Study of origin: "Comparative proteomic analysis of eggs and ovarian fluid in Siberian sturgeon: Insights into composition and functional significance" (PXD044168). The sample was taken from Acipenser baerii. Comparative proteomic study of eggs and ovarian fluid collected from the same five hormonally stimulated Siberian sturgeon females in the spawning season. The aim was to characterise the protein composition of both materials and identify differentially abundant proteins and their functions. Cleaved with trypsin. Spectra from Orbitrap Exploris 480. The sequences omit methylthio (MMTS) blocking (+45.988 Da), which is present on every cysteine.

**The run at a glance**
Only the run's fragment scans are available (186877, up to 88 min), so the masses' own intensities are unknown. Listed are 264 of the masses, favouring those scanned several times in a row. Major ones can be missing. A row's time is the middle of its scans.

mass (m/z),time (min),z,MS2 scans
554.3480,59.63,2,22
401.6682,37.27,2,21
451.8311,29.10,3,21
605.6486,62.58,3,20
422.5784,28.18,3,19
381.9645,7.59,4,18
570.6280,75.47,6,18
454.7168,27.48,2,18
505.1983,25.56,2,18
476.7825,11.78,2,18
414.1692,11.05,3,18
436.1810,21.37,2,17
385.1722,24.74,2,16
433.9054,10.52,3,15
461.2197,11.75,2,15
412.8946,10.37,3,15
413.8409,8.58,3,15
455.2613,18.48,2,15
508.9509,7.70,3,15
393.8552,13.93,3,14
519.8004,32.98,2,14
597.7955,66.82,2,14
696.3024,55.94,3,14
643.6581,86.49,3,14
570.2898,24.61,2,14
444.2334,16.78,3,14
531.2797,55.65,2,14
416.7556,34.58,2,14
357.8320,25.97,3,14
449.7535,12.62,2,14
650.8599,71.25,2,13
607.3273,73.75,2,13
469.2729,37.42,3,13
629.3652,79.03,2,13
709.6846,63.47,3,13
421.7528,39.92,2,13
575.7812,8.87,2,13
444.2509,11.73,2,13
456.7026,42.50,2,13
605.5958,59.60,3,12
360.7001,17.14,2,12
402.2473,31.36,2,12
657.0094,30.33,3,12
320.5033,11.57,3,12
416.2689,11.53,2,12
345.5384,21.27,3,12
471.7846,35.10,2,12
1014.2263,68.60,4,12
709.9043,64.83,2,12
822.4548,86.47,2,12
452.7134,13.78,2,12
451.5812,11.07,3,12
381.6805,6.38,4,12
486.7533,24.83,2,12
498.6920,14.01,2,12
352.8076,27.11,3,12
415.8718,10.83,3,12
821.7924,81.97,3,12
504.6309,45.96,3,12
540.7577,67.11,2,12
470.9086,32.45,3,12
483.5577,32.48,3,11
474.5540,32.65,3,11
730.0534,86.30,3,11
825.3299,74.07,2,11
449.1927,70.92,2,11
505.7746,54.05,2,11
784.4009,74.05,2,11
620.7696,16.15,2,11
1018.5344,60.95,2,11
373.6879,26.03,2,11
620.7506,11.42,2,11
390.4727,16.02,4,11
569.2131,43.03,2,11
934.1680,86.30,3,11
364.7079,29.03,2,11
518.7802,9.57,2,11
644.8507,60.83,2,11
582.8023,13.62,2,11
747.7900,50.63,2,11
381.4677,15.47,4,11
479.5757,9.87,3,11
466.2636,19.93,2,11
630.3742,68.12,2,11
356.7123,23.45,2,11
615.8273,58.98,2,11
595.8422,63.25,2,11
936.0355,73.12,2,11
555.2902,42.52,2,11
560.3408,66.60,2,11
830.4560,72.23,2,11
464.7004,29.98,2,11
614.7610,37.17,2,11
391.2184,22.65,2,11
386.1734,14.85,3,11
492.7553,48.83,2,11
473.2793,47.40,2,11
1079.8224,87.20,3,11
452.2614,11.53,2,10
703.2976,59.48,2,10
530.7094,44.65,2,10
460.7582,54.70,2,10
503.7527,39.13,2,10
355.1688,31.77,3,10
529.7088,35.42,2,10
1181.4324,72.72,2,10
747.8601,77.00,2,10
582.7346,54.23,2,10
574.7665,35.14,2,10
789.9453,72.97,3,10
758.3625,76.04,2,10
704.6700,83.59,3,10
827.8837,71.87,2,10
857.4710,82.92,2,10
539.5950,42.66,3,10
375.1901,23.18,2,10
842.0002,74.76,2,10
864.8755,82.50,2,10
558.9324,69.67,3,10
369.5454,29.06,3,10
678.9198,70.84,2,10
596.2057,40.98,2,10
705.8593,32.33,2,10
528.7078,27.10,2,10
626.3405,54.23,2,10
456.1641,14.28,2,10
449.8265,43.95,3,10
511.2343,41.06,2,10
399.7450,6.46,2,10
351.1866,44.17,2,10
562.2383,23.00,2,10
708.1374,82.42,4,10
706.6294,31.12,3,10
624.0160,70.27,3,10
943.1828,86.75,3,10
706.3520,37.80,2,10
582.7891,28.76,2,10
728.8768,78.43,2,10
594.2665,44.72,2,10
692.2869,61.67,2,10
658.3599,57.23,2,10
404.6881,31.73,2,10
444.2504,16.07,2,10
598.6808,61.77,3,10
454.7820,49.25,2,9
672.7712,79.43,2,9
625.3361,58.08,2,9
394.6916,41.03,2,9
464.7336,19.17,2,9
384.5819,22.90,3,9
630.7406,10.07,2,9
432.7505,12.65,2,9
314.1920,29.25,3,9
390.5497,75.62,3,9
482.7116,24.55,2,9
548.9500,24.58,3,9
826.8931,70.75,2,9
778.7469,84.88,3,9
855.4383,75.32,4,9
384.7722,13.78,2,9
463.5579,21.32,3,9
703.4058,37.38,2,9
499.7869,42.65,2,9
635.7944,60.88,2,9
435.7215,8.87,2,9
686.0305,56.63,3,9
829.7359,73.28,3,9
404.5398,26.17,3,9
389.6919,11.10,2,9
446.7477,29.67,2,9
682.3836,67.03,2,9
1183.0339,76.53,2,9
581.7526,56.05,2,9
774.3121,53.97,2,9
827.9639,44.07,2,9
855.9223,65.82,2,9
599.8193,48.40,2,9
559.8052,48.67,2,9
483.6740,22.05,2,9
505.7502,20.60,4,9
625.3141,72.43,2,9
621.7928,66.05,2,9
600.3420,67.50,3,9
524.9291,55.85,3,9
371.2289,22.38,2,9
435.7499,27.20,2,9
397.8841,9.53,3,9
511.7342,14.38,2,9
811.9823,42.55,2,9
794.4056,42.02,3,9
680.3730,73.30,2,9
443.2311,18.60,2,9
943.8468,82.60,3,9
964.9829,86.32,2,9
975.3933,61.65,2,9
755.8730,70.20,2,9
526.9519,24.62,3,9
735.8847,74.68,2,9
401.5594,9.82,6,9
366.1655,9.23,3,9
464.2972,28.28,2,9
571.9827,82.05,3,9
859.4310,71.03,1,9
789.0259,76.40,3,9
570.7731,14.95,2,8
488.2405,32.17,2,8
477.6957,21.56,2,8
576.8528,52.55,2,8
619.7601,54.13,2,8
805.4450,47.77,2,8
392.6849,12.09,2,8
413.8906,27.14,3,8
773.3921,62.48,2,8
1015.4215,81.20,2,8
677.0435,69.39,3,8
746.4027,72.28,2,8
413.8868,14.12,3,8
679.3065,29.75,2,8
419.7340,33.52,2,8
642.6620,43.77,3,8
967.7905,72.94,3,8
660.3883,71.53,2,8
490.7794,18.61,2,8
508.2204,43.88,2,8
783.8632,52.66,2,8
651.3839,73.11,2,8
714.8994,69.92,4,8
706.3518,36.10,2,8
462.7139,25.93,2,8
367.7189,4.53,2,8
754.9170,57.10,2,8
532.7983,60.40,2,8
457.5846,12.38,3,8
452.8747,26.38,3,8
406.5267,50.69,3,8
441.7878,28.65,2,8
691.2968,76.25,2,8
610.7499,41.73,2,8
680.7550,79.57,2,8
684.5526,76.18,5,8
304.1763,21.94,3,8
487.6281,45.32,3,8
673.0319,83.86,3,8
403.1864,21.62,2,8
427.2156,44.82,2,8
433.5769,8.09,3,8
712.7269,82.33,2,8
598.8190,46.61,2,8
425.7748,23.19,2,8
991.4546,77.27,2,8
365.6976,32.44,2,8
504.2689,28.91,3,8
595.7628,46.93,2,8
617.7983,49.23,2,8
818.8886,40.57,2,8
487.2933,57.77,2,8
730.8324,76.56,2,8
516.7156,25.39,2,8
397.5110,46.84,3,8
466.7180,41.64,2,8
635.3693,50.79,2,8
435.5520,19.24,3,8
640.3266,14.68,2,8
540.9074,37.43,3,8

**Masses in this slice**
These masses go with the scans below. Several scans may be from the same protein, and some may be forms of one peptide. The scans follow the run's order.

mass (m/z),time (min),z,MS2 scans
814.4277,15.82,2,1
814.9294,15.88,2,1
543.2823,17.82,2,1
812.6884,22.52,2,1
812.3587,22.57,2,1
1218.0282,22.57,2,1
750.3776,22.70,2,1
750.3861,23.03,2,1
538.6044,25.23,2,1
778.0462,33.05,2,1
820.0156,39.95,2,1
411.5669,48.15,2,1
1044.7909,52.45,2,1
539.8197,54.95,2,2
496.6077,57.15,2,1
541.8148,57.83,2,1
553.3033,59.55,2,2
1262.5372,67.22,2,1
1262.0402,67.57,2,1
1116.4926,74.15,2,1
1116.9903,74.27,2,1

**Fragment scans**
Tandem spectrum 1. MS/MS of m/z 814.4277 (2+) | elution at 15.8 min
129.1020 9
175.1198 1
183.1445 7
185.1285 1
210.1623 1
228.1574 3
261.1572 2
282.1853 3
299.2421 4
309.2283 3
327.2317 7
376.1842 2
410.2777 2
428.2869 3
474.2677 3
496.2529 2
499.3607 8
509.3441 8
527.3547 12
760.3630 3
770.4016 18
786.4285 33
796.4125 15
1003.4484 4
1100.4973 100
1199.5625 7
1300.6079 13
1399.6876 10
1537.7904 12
Rank 1: KVVTVPGGEGNDEVAR as its M+1 isotope
Assignment confidence: 99%
Source protein: Intracellular hyaluronan-binding protein 4 (EOD39_15366, A0A662YM92, Acipenser ruthenus)
Matched peaks: y1 = 175.1198, b2-H2O = 210.1623, a3 = 299.2421, b3-H2O = 309.2283, b4-H2O = 410.2777, b4 = 428.2869, y4 = 474.2677, a5 = 499.3607, b5-H2O = 509.3441, b5 = 527.3547, y7 = 760.3630, y10 = 1003.4484, y11 = 1100.4973, y12 = 1199.5625, y13 = 1300.6079, y14 = 1399.6876

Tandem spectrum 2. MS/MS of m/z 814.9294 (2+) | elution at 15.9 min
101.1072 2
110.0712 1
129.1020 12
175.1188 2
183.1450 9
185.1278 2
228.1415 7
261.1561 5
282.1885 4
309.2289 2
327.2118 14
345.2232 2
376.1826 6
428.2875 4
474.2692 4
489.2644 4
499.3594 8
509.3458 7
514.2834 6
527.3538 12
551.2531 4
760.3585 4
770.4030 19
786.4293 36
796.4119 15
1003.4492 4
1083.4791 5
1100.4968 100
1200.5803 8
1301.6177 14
Rank 1: KVVTVPGGEGNDEVAR as its M+2 isotope
Assignment confidence: 90%
Source protein: Intracellular hyaluronan-binding protein 4 (EOD39_15366, A0A662YM92, Acipenser ruthenus)
Matched peaks: a1 = 101.1072, y1 = 175.1188, b3-H2O = 309.2289, y3-H2O = 327.2118, y3 = 345.2232, b4 = 428.2875, y4 = 474.2692, a5 = 499.3594, b5-H2O = 509.3458, b5 = 527.3538, y7 = 760.3585, y10 = 1003.4492, y11-NH3 = 1083.4791, y11 = 1100.4968

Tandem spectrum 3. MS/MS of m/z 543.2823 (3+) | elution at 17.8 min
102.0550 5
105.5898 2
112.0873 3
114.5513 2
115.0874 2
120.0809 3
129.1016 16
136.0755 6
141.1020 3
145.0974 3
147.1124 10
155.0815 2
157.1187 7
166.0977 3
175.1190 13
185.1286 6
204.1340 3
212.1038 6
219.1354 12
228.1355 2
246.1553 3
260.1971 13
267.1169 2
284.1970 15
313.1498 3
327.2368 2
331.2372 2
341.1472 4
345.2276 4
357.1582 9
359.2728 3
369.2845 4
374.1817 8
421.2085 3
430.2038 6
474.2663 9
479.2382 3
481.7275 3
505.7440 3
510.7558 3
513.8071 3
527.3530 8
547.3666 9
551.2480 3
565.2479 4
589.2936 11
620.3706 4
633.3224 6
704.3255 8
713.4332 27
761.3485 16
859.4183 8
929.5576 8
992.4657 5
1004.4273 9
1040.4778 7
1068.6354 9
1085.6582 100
Rank 1: KVVTVPGGEGN(deam)DEVAR
Assignment confidence: 99%
Source protein: Intracellular hyaluronan-binding protein 4 (EOD39_15366, A0A662YM92, Acipenser ruthenus)
Matched peaks: Imm-E = 102.0550, Imm-R-NH3 = 112.0873, y1 = 175.1190, y2 = 246.1553, b3 = 327.2368, y3 = 345.2276, y4 = 474.2663, b5 = 527.3530, y11^2 = 551.2480, y5 = 589.2936, y6 = 704.3255, y7 = 761.3485, y10 = 1004.4273

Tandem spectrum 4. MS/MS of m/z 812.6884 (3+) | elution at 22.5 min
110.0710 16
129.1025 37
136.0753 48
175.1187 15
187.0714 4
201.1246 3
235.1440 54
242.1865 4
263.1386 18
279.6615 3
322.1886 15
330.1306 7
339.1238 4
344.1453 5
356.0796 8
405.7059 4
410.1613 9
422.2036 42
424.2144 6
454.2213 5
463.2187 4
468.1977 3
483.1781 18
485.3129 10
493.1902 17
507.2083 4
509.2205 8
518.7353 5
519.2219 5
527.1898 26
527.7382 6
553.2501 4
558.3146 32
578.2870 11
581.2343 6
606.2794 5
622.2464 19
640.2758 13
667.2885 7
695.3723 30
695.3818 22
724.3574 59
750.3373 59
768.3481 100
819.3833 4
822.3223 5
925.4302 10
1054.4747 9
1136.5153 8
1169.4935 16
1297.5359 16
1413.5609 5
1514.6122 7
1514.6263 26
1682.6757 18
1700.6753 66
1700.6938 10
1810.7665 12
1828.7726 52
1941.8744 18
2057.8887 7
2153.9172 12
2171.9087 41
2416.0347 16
Rank 1: YVDDLKGETDEDEDDHHVFR as its M+2 isotope
Assignment confidence: 99%
Source protein: Intracellular hyaluronan-binding protein 4 (EOD39_15366, A0A662YM92, Acipenser ruthenus)
Matched peaks: Imm-H = 110.0710, Imm-Y = 136.0753, y1 = 175.1187, internal-GE = 187.0714, a2 = 235.1440, internal-LK = 242.1865, b2 = 263.1386, y4^2 = 279.6615, y2 = 322.1886, internal-VDD = 330.1306, internal-DDL = 344.1453, y6^2 = 405.7059, y7^2 = 463.2187, b4 = 493.1902, y8-H2O^2 = 518.7353, y8-NH3^2 = 519.2219, y8^2 = 527.7382, y4 = 558.3146, b5 = 606.2794, y5 = 695.3723, y13^2 = 822.3223, y7 = 925.4302, y8 = 1054.4747, b10 = 1136.5153, y9 = 1169.4935, y11 = 1413.5609, y12 = 1514.6122, y14-H2O = 1682.6757, y14 = 1700.6753, y15-H2O = 1810.7665, y15 = 1828.7726, y16 = 1941.8744, y18-H2O = 2153.9172, y18 = 2171.9087

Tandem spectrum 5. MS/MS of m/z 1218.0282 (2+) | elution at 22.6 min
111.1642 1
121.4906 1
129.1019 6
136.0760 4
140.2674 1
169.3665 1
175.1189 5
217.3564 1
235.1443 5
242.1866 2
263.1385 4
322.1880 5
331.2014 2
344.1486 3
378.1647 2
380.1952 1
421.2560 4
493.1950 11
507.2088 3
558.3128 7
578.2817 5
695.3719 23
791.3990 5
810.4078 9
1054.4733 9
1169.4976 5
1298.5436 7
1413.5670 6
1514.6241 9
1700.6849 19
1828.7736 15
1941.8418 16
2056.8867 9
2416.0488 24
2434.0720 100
Rank 1: YVDDLKGETDEDEDDHHVFR as its M+1 isotope
Assignment confidence: 99%
Source protein: Intracellular hyaluronan-binding protein 4 (EOD39_15366, A0A662YM92, Acipenser ruthenus)
Matched peaks: Imm-Y = 136.0760, y1 = 175.1189, a2 = 235.1443, internal-LK = 242.1866, b2 = 263.1385, y2 = 322.1880, b3 = 378.1647, y3 = 421.2560, b4 = 493.1950, y4 = 558.3128, y5 = 695.3719, b7 = 791.3990, y6 = 810.4078, y8 = 1054.4733, y9 = 1169.4976, y10 = 1298.5436, y11 = 1413.5670, y12 = 1514.6241, y14 = 1700.6849, y15 = 1828.7736, y16 = 1941.8418, y17 = 2056.8867

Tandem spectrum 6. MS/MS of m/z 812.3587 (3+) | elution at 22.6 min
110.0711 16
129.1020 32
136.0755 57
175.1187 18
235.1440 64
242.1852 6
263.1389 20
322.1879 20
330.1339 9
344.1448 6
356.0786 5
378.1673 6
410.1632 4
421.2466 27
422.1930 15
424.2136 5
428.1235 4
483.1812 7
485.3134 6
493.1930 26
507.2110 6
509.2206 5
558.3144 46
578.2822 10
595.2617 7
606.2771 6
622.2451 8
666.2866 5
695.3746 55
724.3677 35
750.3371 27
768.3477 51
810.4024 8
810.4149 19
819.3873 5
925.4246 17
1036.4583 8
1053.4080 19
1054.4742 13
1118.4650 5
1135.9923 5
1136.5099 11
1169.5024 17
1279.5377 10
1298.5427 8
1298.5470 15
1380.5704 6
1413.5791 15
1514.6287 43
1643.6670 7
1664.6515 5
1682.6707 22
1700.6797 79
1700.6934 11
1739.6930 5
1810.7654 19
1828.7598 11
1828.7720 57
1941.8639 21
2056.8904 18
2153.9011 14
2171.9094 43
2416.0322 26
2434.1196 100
Rank 1: YVDDLKGETDEDEDDHHVFR as its M+1 isotope
Assignment confidence: 90%
Source protein: Intracellular hyaluronan-binding protein 4 (EOD39_15366, A0A662YM92, Acipenser ruthenus)
Matched peaks: Imm-H = 110.0711, Imm-Y = 136.0755, y1 = 175.1187, a2 = 235.1440, internal-LK = 242.1852, b2 = 263.1389, y2 = 322.1879, internal-DDL = 344.1448, b3 = 378.1673, b4 = 493.1930, y4 = 558.3144, a5 = 578.2822, b5 = 606.2771, y5 = 695.3746, y6 = 810.4024, y7 = 925.4246, y8-H2O = 1036.4583, y8 = 1054.4742, y19^2 = 1135.9923, b10 = 1136.5099, y9 = 1169.5024, y10 = 1298.5427, b12 = 1380.5704, y11 = 1413.5791, y12 = 1514.6287, y13 = 1643.6670, y14-H2O = 1682.6707, y14 = 1700.6797, b15 = 1739.6930, y15-H2O = 1810.7654, y15 = 1828.7720, y16 = 1941.8639, y17 = 2056.8904, y18-H2O = 2153.9011, y18 = 2171.9094

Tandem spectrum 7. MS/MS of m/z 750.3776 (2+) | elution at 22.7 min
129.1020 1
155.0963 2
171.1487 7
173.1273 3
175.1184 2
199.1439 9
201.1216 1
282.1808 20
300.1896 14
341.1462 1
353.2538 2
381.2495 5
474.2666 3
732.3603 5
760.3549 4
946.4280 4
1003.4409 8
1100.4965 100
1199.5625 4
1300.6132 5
Rank 1: VVTVPGGEGNDEVAR as its M+1 isotope
Assignment confidence: 99%
Source protein: Intracellular hyaluronan-binding protein 4 (EOD39_15366, A0A662YM92, Acipenser ruthenus)
Matched peaks: a2 = 171.1487, internal-VT-CO = 173.1273, y1 = 175.1184, b2 = 199.1439, internal-VT = 201.1216, b3-H2O = 282.1808, b3 = 300.1896, internal-PGGE = 341.1462, b4-H2O = 381.2495, y4 = 474.2666, y7 = 760.3549, y9 = 946.4280, y10 = 1003.4409, y11 = 1100.4965, y12 = 1199.5625, y13 = 1300.6132

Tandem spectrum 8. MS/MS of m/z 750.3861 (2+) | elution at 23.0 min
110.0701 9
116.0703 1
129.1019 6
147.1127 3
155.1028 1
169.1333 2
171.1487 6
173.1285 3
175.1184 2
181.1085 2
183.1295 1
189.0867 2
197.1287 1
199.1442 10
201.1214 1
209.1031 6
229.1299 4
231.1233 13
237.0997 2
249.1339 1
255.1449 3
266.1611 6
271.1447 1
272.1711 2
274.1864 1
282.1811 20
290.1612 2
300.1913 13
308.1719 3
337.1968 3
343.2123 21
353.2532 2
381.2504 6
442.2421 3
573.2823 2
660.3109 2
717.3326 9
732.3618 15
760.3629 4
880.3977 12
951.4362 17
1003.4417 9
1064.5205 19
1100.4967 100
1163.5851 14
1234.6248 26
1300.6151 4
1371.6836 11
Rank 1: VVTVPGGEGNDEVAR as its M+1 isotope
Assignment confidence: 85%
Source protein: Intracellular hyaluronan-binding protein 4 (EOD39_15366, A0A662YM92, Acipenser ruthenus)
Matched peaks: internal-VP-CO = 169.1333, a2 = 171.1487, internal-VT-CO = 173.1285, y1 = 175.1184, internal-VP = 197.1287, b2 = 199.1442, internal-VT = 201.1214, y2-NH3 = 229.1299, b3-H2O = 282.1811, b3 = 300.1913, b4-H2O = 381.2504, y7 = 760.3629, y10 = 1003.4417, y11 = 1100.4967, y13 = 1300.6151

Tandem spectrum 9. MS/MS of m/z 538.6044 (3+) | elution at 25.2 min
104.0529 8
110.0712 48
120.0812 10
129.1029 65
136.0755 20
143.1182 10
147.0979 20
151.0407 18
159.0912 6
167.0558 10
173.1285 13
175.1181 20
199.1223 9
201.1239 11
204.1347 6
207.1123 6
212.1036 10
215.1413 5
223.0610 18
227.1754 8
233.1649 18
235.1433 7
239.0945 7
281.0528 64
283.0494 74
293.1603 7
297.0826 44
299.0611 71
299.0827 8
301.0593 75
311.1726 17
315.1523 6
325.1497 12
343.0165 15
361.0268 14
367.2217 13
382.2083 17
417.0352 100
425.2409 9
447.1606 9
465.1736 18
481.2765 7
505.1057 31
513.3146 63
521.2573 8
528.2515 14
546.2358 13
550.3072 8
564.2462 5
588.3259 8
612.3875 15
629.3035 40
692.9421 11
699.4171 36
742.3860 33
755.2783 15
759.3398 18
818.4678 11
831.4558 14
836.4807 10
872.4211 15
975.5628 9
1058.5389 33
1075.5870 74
Rank 1: TDKEPMGILTSEHR
Assignment confidence: 70%
Source protein: Carnitine O-acetyltransferase (CRAT, A0AAD8FTR2, Acipenser oxyrinchus), if the peptide is right
Matched peaks: Imm-M = 104.0529, Imm-H = 110.0712, y1 = 175.1181, y5^2 = 315.1523, y4 = 528.2515, y5 = 629.3035, y6 = 742.3860, b7 = 759.3398, b8 = 872.4211

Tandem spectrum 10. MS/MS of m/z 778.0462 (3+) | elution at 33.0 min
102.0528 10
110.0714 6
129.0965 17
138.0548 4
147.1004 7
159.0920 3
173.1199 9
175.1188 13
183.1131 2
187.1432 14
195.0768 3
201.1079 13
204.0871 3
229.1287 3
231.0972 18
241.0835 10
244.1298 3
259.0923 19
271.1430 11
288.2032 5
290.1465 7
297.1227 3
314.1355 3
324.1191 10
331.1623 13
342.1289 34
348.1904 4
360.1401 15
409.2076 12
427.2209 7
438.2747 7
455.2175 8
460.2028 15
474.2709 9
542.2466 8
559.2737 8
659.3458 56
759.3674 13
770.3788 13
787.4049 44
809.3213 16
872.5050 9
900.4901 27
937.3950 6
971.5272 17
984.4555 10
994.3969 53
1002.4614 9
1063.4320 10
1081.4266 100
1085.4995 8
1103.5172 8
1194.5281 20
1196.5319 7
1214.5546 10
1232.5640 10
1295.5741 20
Rank 1: EAIEAHSTYTEQALQGQAIDR as its M+1 isotope
Assignment confidence: 99%
Source protein: Carnitine O-acetyltransferase (CRAT, A0AAD8FTR2, Acipenser oxyrinchus)
Matched peaks: Imm-H = 110.0714, y1 = 175.1188, y2 = 290.1465, y4 = 474.2709, y6 = 659.3458, y7-NH3 = 770.3788, y7 = 787.4049, y8 = 900.4901, y9 = 971.5272, b9-H2O = 984.4555, b9 = 1002.4614, b10-H2O = 1085.4995, b10 = 1103.5172, b11-H2O = 1214.5546, b11 = 1232.5640

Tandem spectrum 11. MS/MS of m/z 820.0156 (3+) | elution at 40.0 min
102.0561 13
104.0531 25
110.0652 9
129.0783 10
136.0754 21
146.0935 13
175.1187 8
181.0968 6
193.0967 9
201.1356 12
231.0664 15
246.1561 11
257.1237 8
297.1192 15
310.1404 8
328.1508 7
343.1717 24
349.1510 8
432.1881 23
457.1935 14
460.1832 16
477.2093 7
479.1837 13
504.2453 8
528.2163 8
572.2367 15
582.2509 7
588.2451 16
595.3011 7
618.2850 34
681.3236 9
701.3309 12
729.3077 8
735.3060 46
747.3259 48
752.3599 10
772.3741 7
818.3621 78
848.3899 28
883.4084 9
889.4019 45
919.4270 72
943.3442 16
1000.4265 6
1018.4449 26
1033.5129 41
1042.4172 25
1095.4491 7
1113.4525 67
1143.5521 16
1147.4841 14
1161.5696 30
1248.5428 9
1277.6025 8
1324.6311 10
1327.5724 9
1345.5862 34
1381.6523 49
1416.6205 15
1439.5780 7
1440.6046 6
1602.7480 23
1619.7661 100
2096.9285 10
Rank 1: DDMSDIEHVAPTEEAAENEEAR
Assignment confidence: 99%
Source protein: Intracellular hyaluronan-binding protein 4 (EOD39_15366, A0A662YM92, Acipenser ruthenus)
Matched peaks: Imm-E = 102.0561, Imm-M = 104.0531, y1 = 175.1187, y2 = 246.1561, internal-PTE-H2O = 310.1404, internal-PTE = 328.1508, internal-PTEE = 457.1935, y4 = 504.2453, y5 = 618.2850, y6-H2O = 729.3077, y6 = 747.3259, y7 = 818.3621, y8 = 889.4019, b8 = 943.3442, y9-H2O = 1000.4265, y9 = 1018.4449, b9 = 1042.4172, b10-H2O = 1095.4491, b10 = 1113.4525, y10 = 1147.4841, y11 = 1248.5428, y12-H2O = 1327.5724, y12 = 1345.5862, y13 = 1416.6205, b13 = 1440.6046, y19 = 2096.9285

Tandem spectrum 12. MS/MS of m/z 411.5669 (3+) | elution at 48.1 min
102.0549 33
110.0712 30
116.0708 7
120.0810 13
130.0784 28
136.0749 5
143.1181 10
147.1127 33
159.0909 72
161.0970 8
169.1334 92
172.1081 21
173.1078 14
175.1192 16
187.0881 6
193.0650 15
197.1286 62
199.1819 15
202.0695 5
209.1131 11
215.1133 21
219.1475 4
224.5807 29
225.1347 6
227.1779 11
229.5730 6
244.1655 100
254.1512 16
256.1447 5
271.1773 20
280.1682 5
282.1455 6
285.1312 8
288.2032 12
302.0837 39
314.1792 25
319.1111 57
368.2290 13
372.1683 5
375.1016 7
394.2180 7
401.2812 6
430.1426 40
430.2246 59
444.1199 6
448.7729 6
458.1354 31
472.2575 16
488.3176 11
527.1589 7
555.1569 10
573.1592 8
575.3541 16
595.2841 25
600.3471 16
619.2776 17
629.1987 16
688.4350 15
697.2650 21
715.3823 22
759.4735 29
Rank 1: TSFHALSSILR as its M+1 isotope
Assignment confidence: 90%
Source protein: Mitochondrial 2-oxoglutarate/malate carrier protein (Slc25a11, A0AAD8FVE8, Acipenser oxyrinchus)
Matched peaks: Imm-H = 110.0712, Imm-F = 120.0810, y1 = 175.1192, y2-NH3 = 271.1773, y2 = 288.2032, y3 = 401.2812, y8^2 = 448.7729, y4 = 488.3176, y5 = 575.3541, y6 = 688.4350, y7 = 759.4735

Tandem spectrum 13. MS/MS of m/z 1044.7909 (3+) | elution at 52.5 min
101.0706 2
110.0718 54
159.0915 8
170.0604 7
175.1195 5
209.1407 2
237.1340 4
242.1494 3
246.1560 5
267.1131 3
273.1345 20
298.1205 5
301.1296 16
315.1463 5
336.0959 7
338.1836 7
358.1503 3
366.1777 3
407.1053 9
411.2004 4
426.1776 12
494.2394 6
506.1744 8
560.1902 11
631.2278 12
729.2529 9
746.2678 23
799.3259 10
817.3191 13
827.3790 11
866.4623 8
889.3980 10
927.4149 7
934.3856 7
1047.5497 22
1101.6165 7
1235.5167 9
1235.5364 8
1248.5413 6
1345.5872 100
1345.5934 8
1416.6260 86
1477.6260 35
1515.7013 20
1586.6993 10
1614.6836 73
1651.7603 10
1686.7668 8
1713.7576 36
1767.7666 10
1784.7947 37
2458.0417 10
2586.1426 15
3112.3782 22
Rank 1: NWGSVKDDMSDIEHVAPTEEAAENEEAR as its M+3 isotope
Assignment confidence: 90%
Source protein: Intracellular hyaluronan-binding protein 4 (EOD39_15366, A0A662YM92, Acipenser ruthenus)
Matched peaks: Imm-H = 110.0718, Imm-W = 159.0915, y1 = 175.1195, internal-HV-CO = 209.1407, internal-HV = 237.1340, y2 = 246.1560, a2 = 273.1345, b2 = 301.1296, b3 = 358.1503, internal-EHV = 366.1777, b14-NH3^2 = 799.3259, y8 = 889.3980, b11 = 1235.5167, y11 = 1248.5413, y12 = 1345.5872, y13 = 1416.6260, b13 = 1477.6260, y14 = 1515.7013, a14 = 1586.6993, b14 = 1614.6836, b15 = 1713.7576, b16-NH3 = 1767.7666, b16 = 1784.7947, y22 = 2458.0417, y23 = 2586.1426

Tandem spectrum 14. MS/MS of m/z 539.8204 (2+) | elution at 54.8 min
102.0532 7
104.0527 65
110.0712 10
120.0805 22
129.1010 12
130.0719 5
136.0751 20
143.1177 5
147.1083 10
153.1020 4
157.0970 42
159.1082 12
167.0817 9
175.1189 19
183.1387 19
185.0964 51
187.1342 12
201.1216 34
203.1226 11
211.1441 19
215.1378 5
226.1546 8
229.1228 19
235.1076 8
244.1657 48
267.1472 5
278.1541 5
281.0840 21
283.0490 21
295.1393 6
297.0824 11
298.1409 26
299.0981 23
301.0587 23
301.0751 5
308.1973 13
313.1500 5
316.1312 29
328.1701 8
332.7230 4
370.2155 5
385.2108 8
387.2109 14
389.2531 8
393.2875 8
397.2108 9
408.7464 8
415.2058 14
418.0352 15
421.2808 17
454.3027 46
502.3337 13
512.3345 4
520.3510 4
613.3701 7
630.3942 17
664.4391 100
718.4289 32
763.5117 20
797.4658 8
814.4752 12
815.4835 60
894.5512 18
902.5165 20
Rank 1: SPMVPLPLPK
Assignment confidence: 99%
Source protein: Carnitine O-acetyltransferase (CRAT, A0AAD8FTR2, Acipenser oxyrinchus)
Matched peaks: Imm-M = 104.0527, y1-H2O = 129.1010, a2 = 157.0970, b2-H2O = 167.0817, y2-H2O = 226.1546, y2 = 244.1657, internal-PLP = 308.1973, b3 = 316.1312, internal-PMV = 328.1701, y6^2 = 332.7230, b4 = 415.2058, internal-PLPL = 421.2808, y4 = 454.3027, y6 = 664.4391, y7 = 763.5117, y8 = 894.5512

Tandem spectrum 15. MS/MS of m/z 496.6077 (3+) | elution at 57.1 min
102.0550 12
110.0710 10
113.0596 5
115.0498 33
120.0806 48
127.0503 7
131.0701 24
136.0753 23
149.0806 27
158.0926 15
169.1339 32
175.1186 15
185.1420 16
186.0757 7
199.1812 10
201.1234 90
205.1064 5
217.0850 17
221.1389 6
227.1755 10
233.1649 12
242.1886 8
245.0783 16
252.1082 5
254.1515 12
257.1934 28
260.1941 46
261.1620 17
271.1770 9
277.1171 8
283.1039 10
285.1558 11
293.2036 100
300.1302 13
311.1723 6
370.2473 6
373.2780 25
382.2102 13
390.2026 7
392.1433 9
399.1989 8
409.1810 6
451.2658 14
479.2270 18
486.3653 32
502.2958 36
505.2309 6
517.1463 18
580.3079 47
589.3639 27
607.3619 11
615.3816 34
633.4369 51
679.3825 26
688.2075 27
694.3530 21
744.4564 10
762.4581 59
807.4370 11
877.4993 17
Rank 1: IDNHTLLVEYLR as its M+2 isotope
Assignment confidence: 85%
Source protein: Carnitine O-acetyltransferase (CRAT, A0AAD8FTR2, Acipenser oxyrinchus)
Matched peaks: Imm-E = 102.0550, Imm-H = 110.0710, Imm-Y = 136.0753, y1-NH3 = 158.0926, y1 = 175.1186, a2 = 201.1234, y2-NH3 = 271.1770, y3 = 451.2658, y4 = 580.3079, y5 = 679.3825, b6 = 694.3530, b7 = 807.4370

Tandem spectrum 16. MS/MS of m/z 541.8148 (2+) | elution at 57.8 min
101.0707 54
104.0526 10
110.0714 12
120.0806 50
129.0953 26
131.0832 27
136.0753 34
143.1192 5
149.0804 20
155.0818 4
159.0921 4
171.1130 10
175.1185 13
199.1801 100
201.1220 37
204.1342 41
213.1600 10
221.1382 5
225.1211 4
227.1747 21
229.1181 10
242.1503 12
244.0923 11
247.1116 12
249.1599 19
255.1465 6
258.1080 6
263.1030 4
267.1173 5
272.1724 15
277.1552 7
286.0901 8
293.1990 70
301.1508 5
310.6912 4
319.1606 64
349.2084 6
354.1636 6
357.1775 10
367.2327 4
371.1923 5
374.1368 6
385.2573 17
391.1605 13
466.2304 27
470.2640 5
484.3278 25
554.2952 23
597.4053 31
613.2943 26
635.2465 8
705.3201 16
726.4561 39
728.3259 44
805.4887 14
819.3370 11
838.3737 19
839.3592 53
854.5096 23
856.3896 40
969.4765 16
Rank 1: DLQELVLPR
Assignment confidence: 99%
Source protein: Carnitine O-acetyltransferase (CRAT, A0AAD8FTR2, Acipenser oxyrinchus)
Matched peaks: Imm-Q = 101.0707, y1 = 175.1185, a2 = 201.1220, b2 = 229.1181, y2-NH3 = 255.1465, y2 = 272.1724, b3 = 357.1775, y3 = 385.2573, y4 = 484.3278, y5 = 597.4053, y6 = 726.4561, y7 = 854.5096

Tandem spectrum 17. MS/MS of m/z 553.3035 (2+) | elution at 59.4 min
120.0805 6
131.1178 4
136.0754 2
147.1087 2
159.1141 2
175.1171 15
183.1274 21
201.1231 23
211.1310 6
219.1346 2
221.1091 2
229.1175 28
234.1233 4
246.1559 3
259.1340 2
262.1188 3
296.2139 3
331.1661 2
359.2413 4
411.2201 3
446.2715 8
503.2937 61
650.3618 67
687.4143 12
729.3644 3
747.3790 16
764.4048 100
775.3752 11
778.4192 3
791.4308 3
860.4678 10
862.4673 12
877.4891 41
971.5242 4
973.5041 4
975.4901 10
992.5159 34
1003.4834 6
Rank 1: LDINFGSLAR
Assignment confidence: 99%
Source protein: Intracellular hyaluronan-binding protein 4 (EOD39_15366, A0A662YM92, Acipenser ruthenus)
Matched peaks: Imm-F = 120.0805, y1 = 175.1171, a2 = 201.1231, b2 = 229.1175, internal-NF-CO = 234.1233, y2 = 246.1559, internal-NF = 262.1188, y3 = 359.2413, y4 = 446.2715, y5 = 503.2937, y6 = 650.3618, y7 = 764.4048, y8 = 877.4891, y9-NH3 = 975.4901, y9 = 992.5159

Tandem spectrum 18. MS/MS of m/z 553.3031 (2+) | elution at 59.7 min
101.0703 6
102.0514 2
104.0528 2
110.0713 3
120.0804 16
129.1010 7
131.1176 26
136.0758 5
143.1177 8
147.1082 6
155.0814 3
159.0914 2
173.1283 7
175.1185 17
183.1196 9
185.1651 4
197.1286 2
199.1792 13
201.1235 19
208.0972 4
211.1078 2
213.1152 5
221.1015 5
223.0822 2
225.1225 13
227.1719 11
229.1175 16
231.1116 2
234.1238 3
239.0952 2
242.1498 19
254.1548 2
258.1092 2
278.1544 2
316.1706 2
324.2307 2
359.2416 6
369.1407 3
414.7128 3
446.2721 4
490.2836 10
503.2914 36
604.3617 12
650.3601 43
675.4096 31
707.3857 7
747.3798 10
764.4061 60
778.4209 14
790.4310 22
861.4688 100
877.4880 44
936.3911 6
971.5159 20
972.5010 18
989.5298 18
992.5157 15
Same precursor as scan 17 and at about the same time. Recurring here: that scan's y1, y3, y4, y5, y6, y7, y8 and y9.
Rank 1: LDINFGSLAR
Assignment confidence: 99%
Source protein: Intracellular hyaluronan-binding protein 4 (EOD39_15366, A0A662YM92, Acipenser ruthenus)
Matched peaks: Imm-F = 120.0804, y1 = 175.1185, a2 = 201.1235, b2-H2O = 211.1078, b2 = 229.1175, y3 = 359.2416, y4 = 446.2721, y5 = 503.2914, y6 = 650.3601, y7 = 764.4061, y8 = 877.4880, y9 = 992.5157

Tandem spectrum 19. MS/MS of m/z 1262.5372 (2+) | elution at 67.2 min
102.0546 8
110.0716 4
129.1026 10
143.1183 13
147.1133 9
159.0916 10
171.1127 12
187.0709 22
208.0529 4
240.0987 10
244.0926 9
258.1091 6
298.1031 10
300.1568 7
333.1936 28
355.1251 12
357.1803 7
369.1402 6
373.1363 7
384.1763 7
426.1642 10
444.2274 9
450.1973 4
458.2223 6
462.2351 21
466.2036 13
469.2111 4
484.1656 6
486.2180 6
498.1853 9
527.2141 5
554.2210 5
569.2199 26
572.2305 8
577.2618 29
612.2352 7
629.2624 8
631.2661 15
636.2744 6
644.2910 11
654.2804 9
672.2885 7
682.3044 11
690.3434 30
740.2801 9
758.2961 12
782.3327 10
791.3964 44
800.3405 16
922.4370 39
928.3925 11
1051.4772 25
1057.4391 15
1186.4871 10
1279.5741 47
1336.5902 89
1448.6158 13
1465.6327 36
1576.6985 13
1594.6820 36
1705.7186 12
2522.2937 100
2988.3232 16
Rank 1: GIEGEGEQQEEGPMEMTLDEWK as its M+2 isotope
Assignment confidence: 99%
Source protein: Intracellular hyaluronan-binding protein 4 (EOD39_15366, A0A662YM92, Acipenser ruthenus)
Matched peaks: Imm-E = 102.0546, y1-H2O = 129.1026, a2 = 143.1183, y1 = 147.1133, Imm-W = 159.0916, b2 = 171.1127, internal-EG = 187.0709, internal-EQ-H2O = 240.0987, internal-GEG = 244.0926, internal-EQ = 258.1091, b3 = 300.1568, y2 = 333.1936, b4 = 357.1803, internal-EGEG = 373.1363, y3-H2O = 444.2274, a5 = 458.2223, y3 = 462.2351, b5 = 486.2180, y4 = 577.2618, a7 = 644.2910, b7-H2O = 654.2804, b7 = 672.2885, y5 = 690.3434, b8-H2O = 782.3327, y6 = 791.3964, b8 = 800.3405, y7 = 922.4370, b9 = 928.3925, y8 = 1051.4772, b10 = 1057.4391, b11 = 1186.4871, y10 = 1279.5741, y11 = 1336.5902, y12-NH3 = 1448.6158, y12 = 1465.6327, y13 = 1594.6820, y14-NH3 = 1705.7186

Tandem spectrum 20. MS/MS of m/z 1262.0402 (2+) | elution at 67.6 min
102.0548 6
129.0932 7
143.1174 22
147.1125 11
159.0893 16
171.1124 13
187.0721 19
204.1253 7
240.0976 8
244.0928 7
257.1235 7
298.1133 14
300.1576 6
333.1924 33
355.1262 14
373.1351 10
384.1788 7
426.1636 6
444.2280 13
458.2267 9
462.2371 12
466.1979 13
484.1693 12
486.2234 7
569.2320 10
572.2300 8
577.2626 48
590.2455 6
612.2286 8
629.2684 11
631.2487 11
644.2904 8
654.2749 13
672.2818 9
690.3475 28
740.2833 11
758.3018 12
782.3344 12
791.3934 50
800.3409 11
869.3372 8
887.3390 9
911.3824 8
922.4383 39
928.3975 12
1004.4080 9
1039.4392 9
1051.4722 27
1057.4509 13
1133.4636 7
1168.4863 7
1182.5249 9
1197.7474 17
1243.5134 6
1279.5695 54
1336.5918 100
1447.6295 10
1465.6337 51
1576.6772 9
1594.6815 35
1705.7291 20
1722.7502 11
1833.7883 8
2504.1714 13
Rank 1: GIEGEGEQQEEGPMEMTLDEWK as its M+1 isotope
Assignment confidence: 99%
Source protein: Intracellular hyaluronan-binding protein 4 (EOD39_15366, A0A662YM92, Acipenser ruthenus)
Matched peaks: Imm-E = 102.0548, a2 = 143.1174, y1 = 147.1125, Imm-W = 159.0893, b2 = 171.1124, internal-EG = 187.0721, internal-GEG = 244.0928, internal-QQ = 257.1235, b3 = 300.1576, y2 = 333.1924, internal-EGEG = 373.1351, y3-H2O = 444.2280, a5 = 458.2267, y3 = 462.2371, b5 = 486.2234, y4 = 577.2626, a7 = 644.2904, b7-H2O = 654.2749, b7 = 672.2818, y5 = 690.3475, b8-H2O = 782.3344, y6 = 791.3934, b8 = 800.3409, b9-NH3 = 911.3824, y7 = 922.4383, b9 = 928.3975, b10-H2O = 1039.4392, y8 = 1051.4722, b10 = 1057.4509, b11-H2O = 1168.4863, y9 = 1182.5249, b12 = 1243.5134, y10 = 1279.5695, y11 = 1336.5918, y12-H2O = 1447.6295, y12 = 1465.6337, y13-H2O = 1576.6772, y13 = 1594.6815, y14-NH3 = 1705.7291, y14 = 1722.7502, y15-NH3 = 1833.7883

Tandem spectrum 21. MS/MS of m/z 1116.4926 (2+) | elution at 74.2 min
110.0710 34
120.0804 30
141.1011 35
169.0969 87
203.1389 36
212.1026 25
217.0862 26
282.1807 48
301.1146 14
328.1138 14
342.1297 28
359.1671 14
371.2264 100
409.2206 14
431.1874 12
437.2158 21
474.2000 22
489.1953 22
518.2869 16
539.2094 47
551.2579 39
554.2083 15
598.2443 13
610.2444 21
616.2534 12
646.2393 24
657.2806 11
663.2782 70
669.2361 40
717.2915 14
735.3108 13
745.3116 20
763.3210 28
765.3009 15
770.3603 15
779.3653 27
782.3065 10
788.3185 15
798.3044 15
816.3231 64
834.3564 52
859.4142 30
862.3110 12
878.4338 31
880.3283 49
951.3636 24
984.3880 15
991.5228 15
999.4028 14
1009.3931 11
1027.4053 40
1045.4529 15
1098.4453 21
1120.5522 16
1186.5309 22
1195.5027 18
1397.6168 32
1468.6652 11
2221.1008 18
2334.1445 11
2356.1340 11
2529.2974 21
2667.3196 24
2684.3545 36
Rank 1: SEVDQGFAPNPDDPEDFPALA as its M+1 isotope
Assignment confidence: 90%
Source protein: Intracellular hyaluronan-binding protein 4 (EOD39_15366, A0A662YM92, Acipenser ruthenus)
Matched peaks: Imm-F = 120.0804, y2 = 203.1389, internal-PAL = 282.1807, internal-DQG = 301.1146, internal-PDD = 328.1138, internal-DPE = 342.1297, y4 = 371.2264, internal-DFPA = 431.1874, internal-PEDF = 489.1953, internal-PNPDD = 539.2094, internal-PDDPE = 554.2083, b6-H2O = 598.2443, b6 = 616.2534, internal-PEDFPA = 657.2806, internal-PDDPED = 669.2361, b7-H2O = 745.3116, b7 = 763.3210, b8 = 834.3564, y8 = 859.4142, b10 = 1045.4529, y11 = 1186.5309, y13 = 1397.6168, y14 = 1468.6652

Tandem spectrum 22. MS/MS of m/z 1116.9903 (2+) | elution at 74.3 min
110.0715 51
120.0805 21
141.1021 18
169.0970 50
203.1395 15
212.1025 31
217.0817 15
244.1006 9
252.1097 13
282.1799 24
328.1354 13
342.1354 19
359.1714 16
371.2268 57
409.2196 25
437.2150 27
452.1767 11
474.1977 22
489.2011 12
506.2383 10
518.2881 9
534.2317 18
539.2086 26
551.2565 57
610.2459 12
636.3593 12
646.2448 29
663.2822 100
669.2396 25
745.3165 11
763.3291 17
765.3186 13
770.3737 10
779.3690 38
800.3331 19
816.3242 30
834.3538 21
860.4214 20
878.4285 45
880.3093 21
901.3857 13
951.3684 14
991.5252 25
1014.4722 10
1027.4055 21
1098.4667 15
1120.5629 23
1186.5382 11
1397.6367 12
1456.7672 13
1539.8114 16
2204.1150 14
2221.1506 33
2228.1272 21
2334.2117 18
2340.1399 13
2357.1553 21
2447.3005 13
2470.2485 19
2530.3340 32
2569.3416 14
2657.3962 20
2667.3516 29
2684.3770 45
Rank 1: SEVDQGFAPNPDDPEDFPALA as its M+2 isotope
Assignment confidence: 85%
Source protein: Intracellular hyaluronan-binding protein 4 (EOD39_15366, A0A662YM92, Acipenser ruthenus)
Matched peaks: Imm-F = 120.0805, y2 = 203.1395, b2 = 217.0817, y4 = 371.2268, y5 = 518.2881, b7-H2O = 745.3165, b7 = 763.3291, b8 = 834.3538, y11 = 1186.5382, y13 = 1397.6367

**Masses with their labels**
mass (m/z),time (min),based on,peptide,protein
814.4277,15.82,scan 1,KVVTVPGGEGNDEVAR as its M+1 isotope,Intracellular hyaluronan-binding protein 4 (A0A662YM92)
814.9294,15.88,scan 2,KVVTVPGGEGNDEVAR as its M+2 isotope,Intracellular hyaluronan-binding protein 4 (A0A662YM92)
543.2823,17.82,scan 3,KVVTVPGGEGN(deam)DEVAR,Intracellular hyaluronan-binding protein 4 (A0A662YM92)
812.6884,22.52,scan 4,YVDDLKGETDEDEDDHHVFR as its M+2 isotope,Intracellular hyaluronan-binding protein 4 (A0A662YM92)
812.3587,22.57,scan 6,YVDDLKGETDEDEDDHHVFR as its M+1 isotope,Intracellular hyaluronan-binding protein 4 (A0A662YM92)
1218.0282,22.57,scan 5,YVDDLKGETDEDEDDHHVFR as its M+1 isotope,Intracellular hyaluronan-binding protein 4 (A0A662YM92)
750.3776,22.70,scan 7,VVTVPGGEGNDEVAR as its M+1 isotope,Intracellular hyaluronan-binding protein 4 (A0A662YM92)
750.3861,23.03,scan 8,VVTVPGGEGNDEVAR as its M+1 isotope,Intracellular hyaluronan-binding protein 4 (A0A662YM92)
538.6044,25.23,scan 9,TDKEPMGILTSEHR (uncertain),"CRAT, if the peptide is right"
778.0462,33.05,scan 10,EAIEAHSTYTEQALQGQAIDR as its M+1 isotope,CRAT
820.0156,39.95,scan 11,DDMSDIEHVAPTEEAAENEEAR,Intracellular hyaluronan-binding protein 4 (A0A662YM92)
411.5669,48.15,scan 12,TSFHALSSILR as its M+1 isotope,Slc25a11
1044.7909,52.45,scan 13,NWGSVKDDMSDIEHVAPTEEAAENEEAR as its M+3 isotope,Intracellular hyaluronan-binding protein 4 (A0A662YM92)
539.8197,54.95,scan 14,SPMVPLPLPK,CRAT
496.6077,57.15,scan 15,IDNHTLLVEYLR as its M+2 isotope,CRAT
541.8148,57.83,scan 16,DLQELVLPR,CRAT
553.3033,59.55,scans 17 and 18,LDINFGSLAR,Intracellular hyaluronan-binding protein 4 (A0A662YM92)
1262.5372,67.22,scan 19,GIEGEGEQQEEGPMEMTLDEWK as its M+2 isotope,Intracellular hyaluronan-binding protein 4 (A0A662YM92)
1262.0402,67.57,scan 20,GIEGEGEQQEEGPMEMTLDEWK as its M+1 isotope,Intracellular hyaluronan-binding protein 4 (A0A662YM92)
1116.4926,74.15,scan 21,SEVDQGFAPNPDDPEDFPALA as its M+1 isotope,Intracellular hyaluronan-binding protein 4 (A0A662YM92)
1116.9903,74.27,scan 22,SEVDQGFAPNPDDPEDFPALA as its M+2 isotope,Intracellular hyaluronan-binding protein 4 (A0A662YM92)

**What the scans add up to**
- Scans 1, 2, 3, 4, 5, 6, 7, 8, 11, 13, 17, 18, 19, 20, 21 and 22: 8 peptides of Intracellular hyaluronan-binding protein 4 (EOD39_15366, A0A662YM92, Acipenser ruthenus). These scans cover residues 73-88, 209-236, 246-267, 300-319, 329-338 and 367-387 of its 387 residues.
- Scans 10, 14, 15 and 16: 4 peptides of Carnitine O-acetyltransferase (CRAT, A0AAD8FTR2, Acipenser oxyrinchus). These scans cover residues 143-154, 360-369, 488-508 and 603-611 of its 613 residues. Scan 9 may belong here too.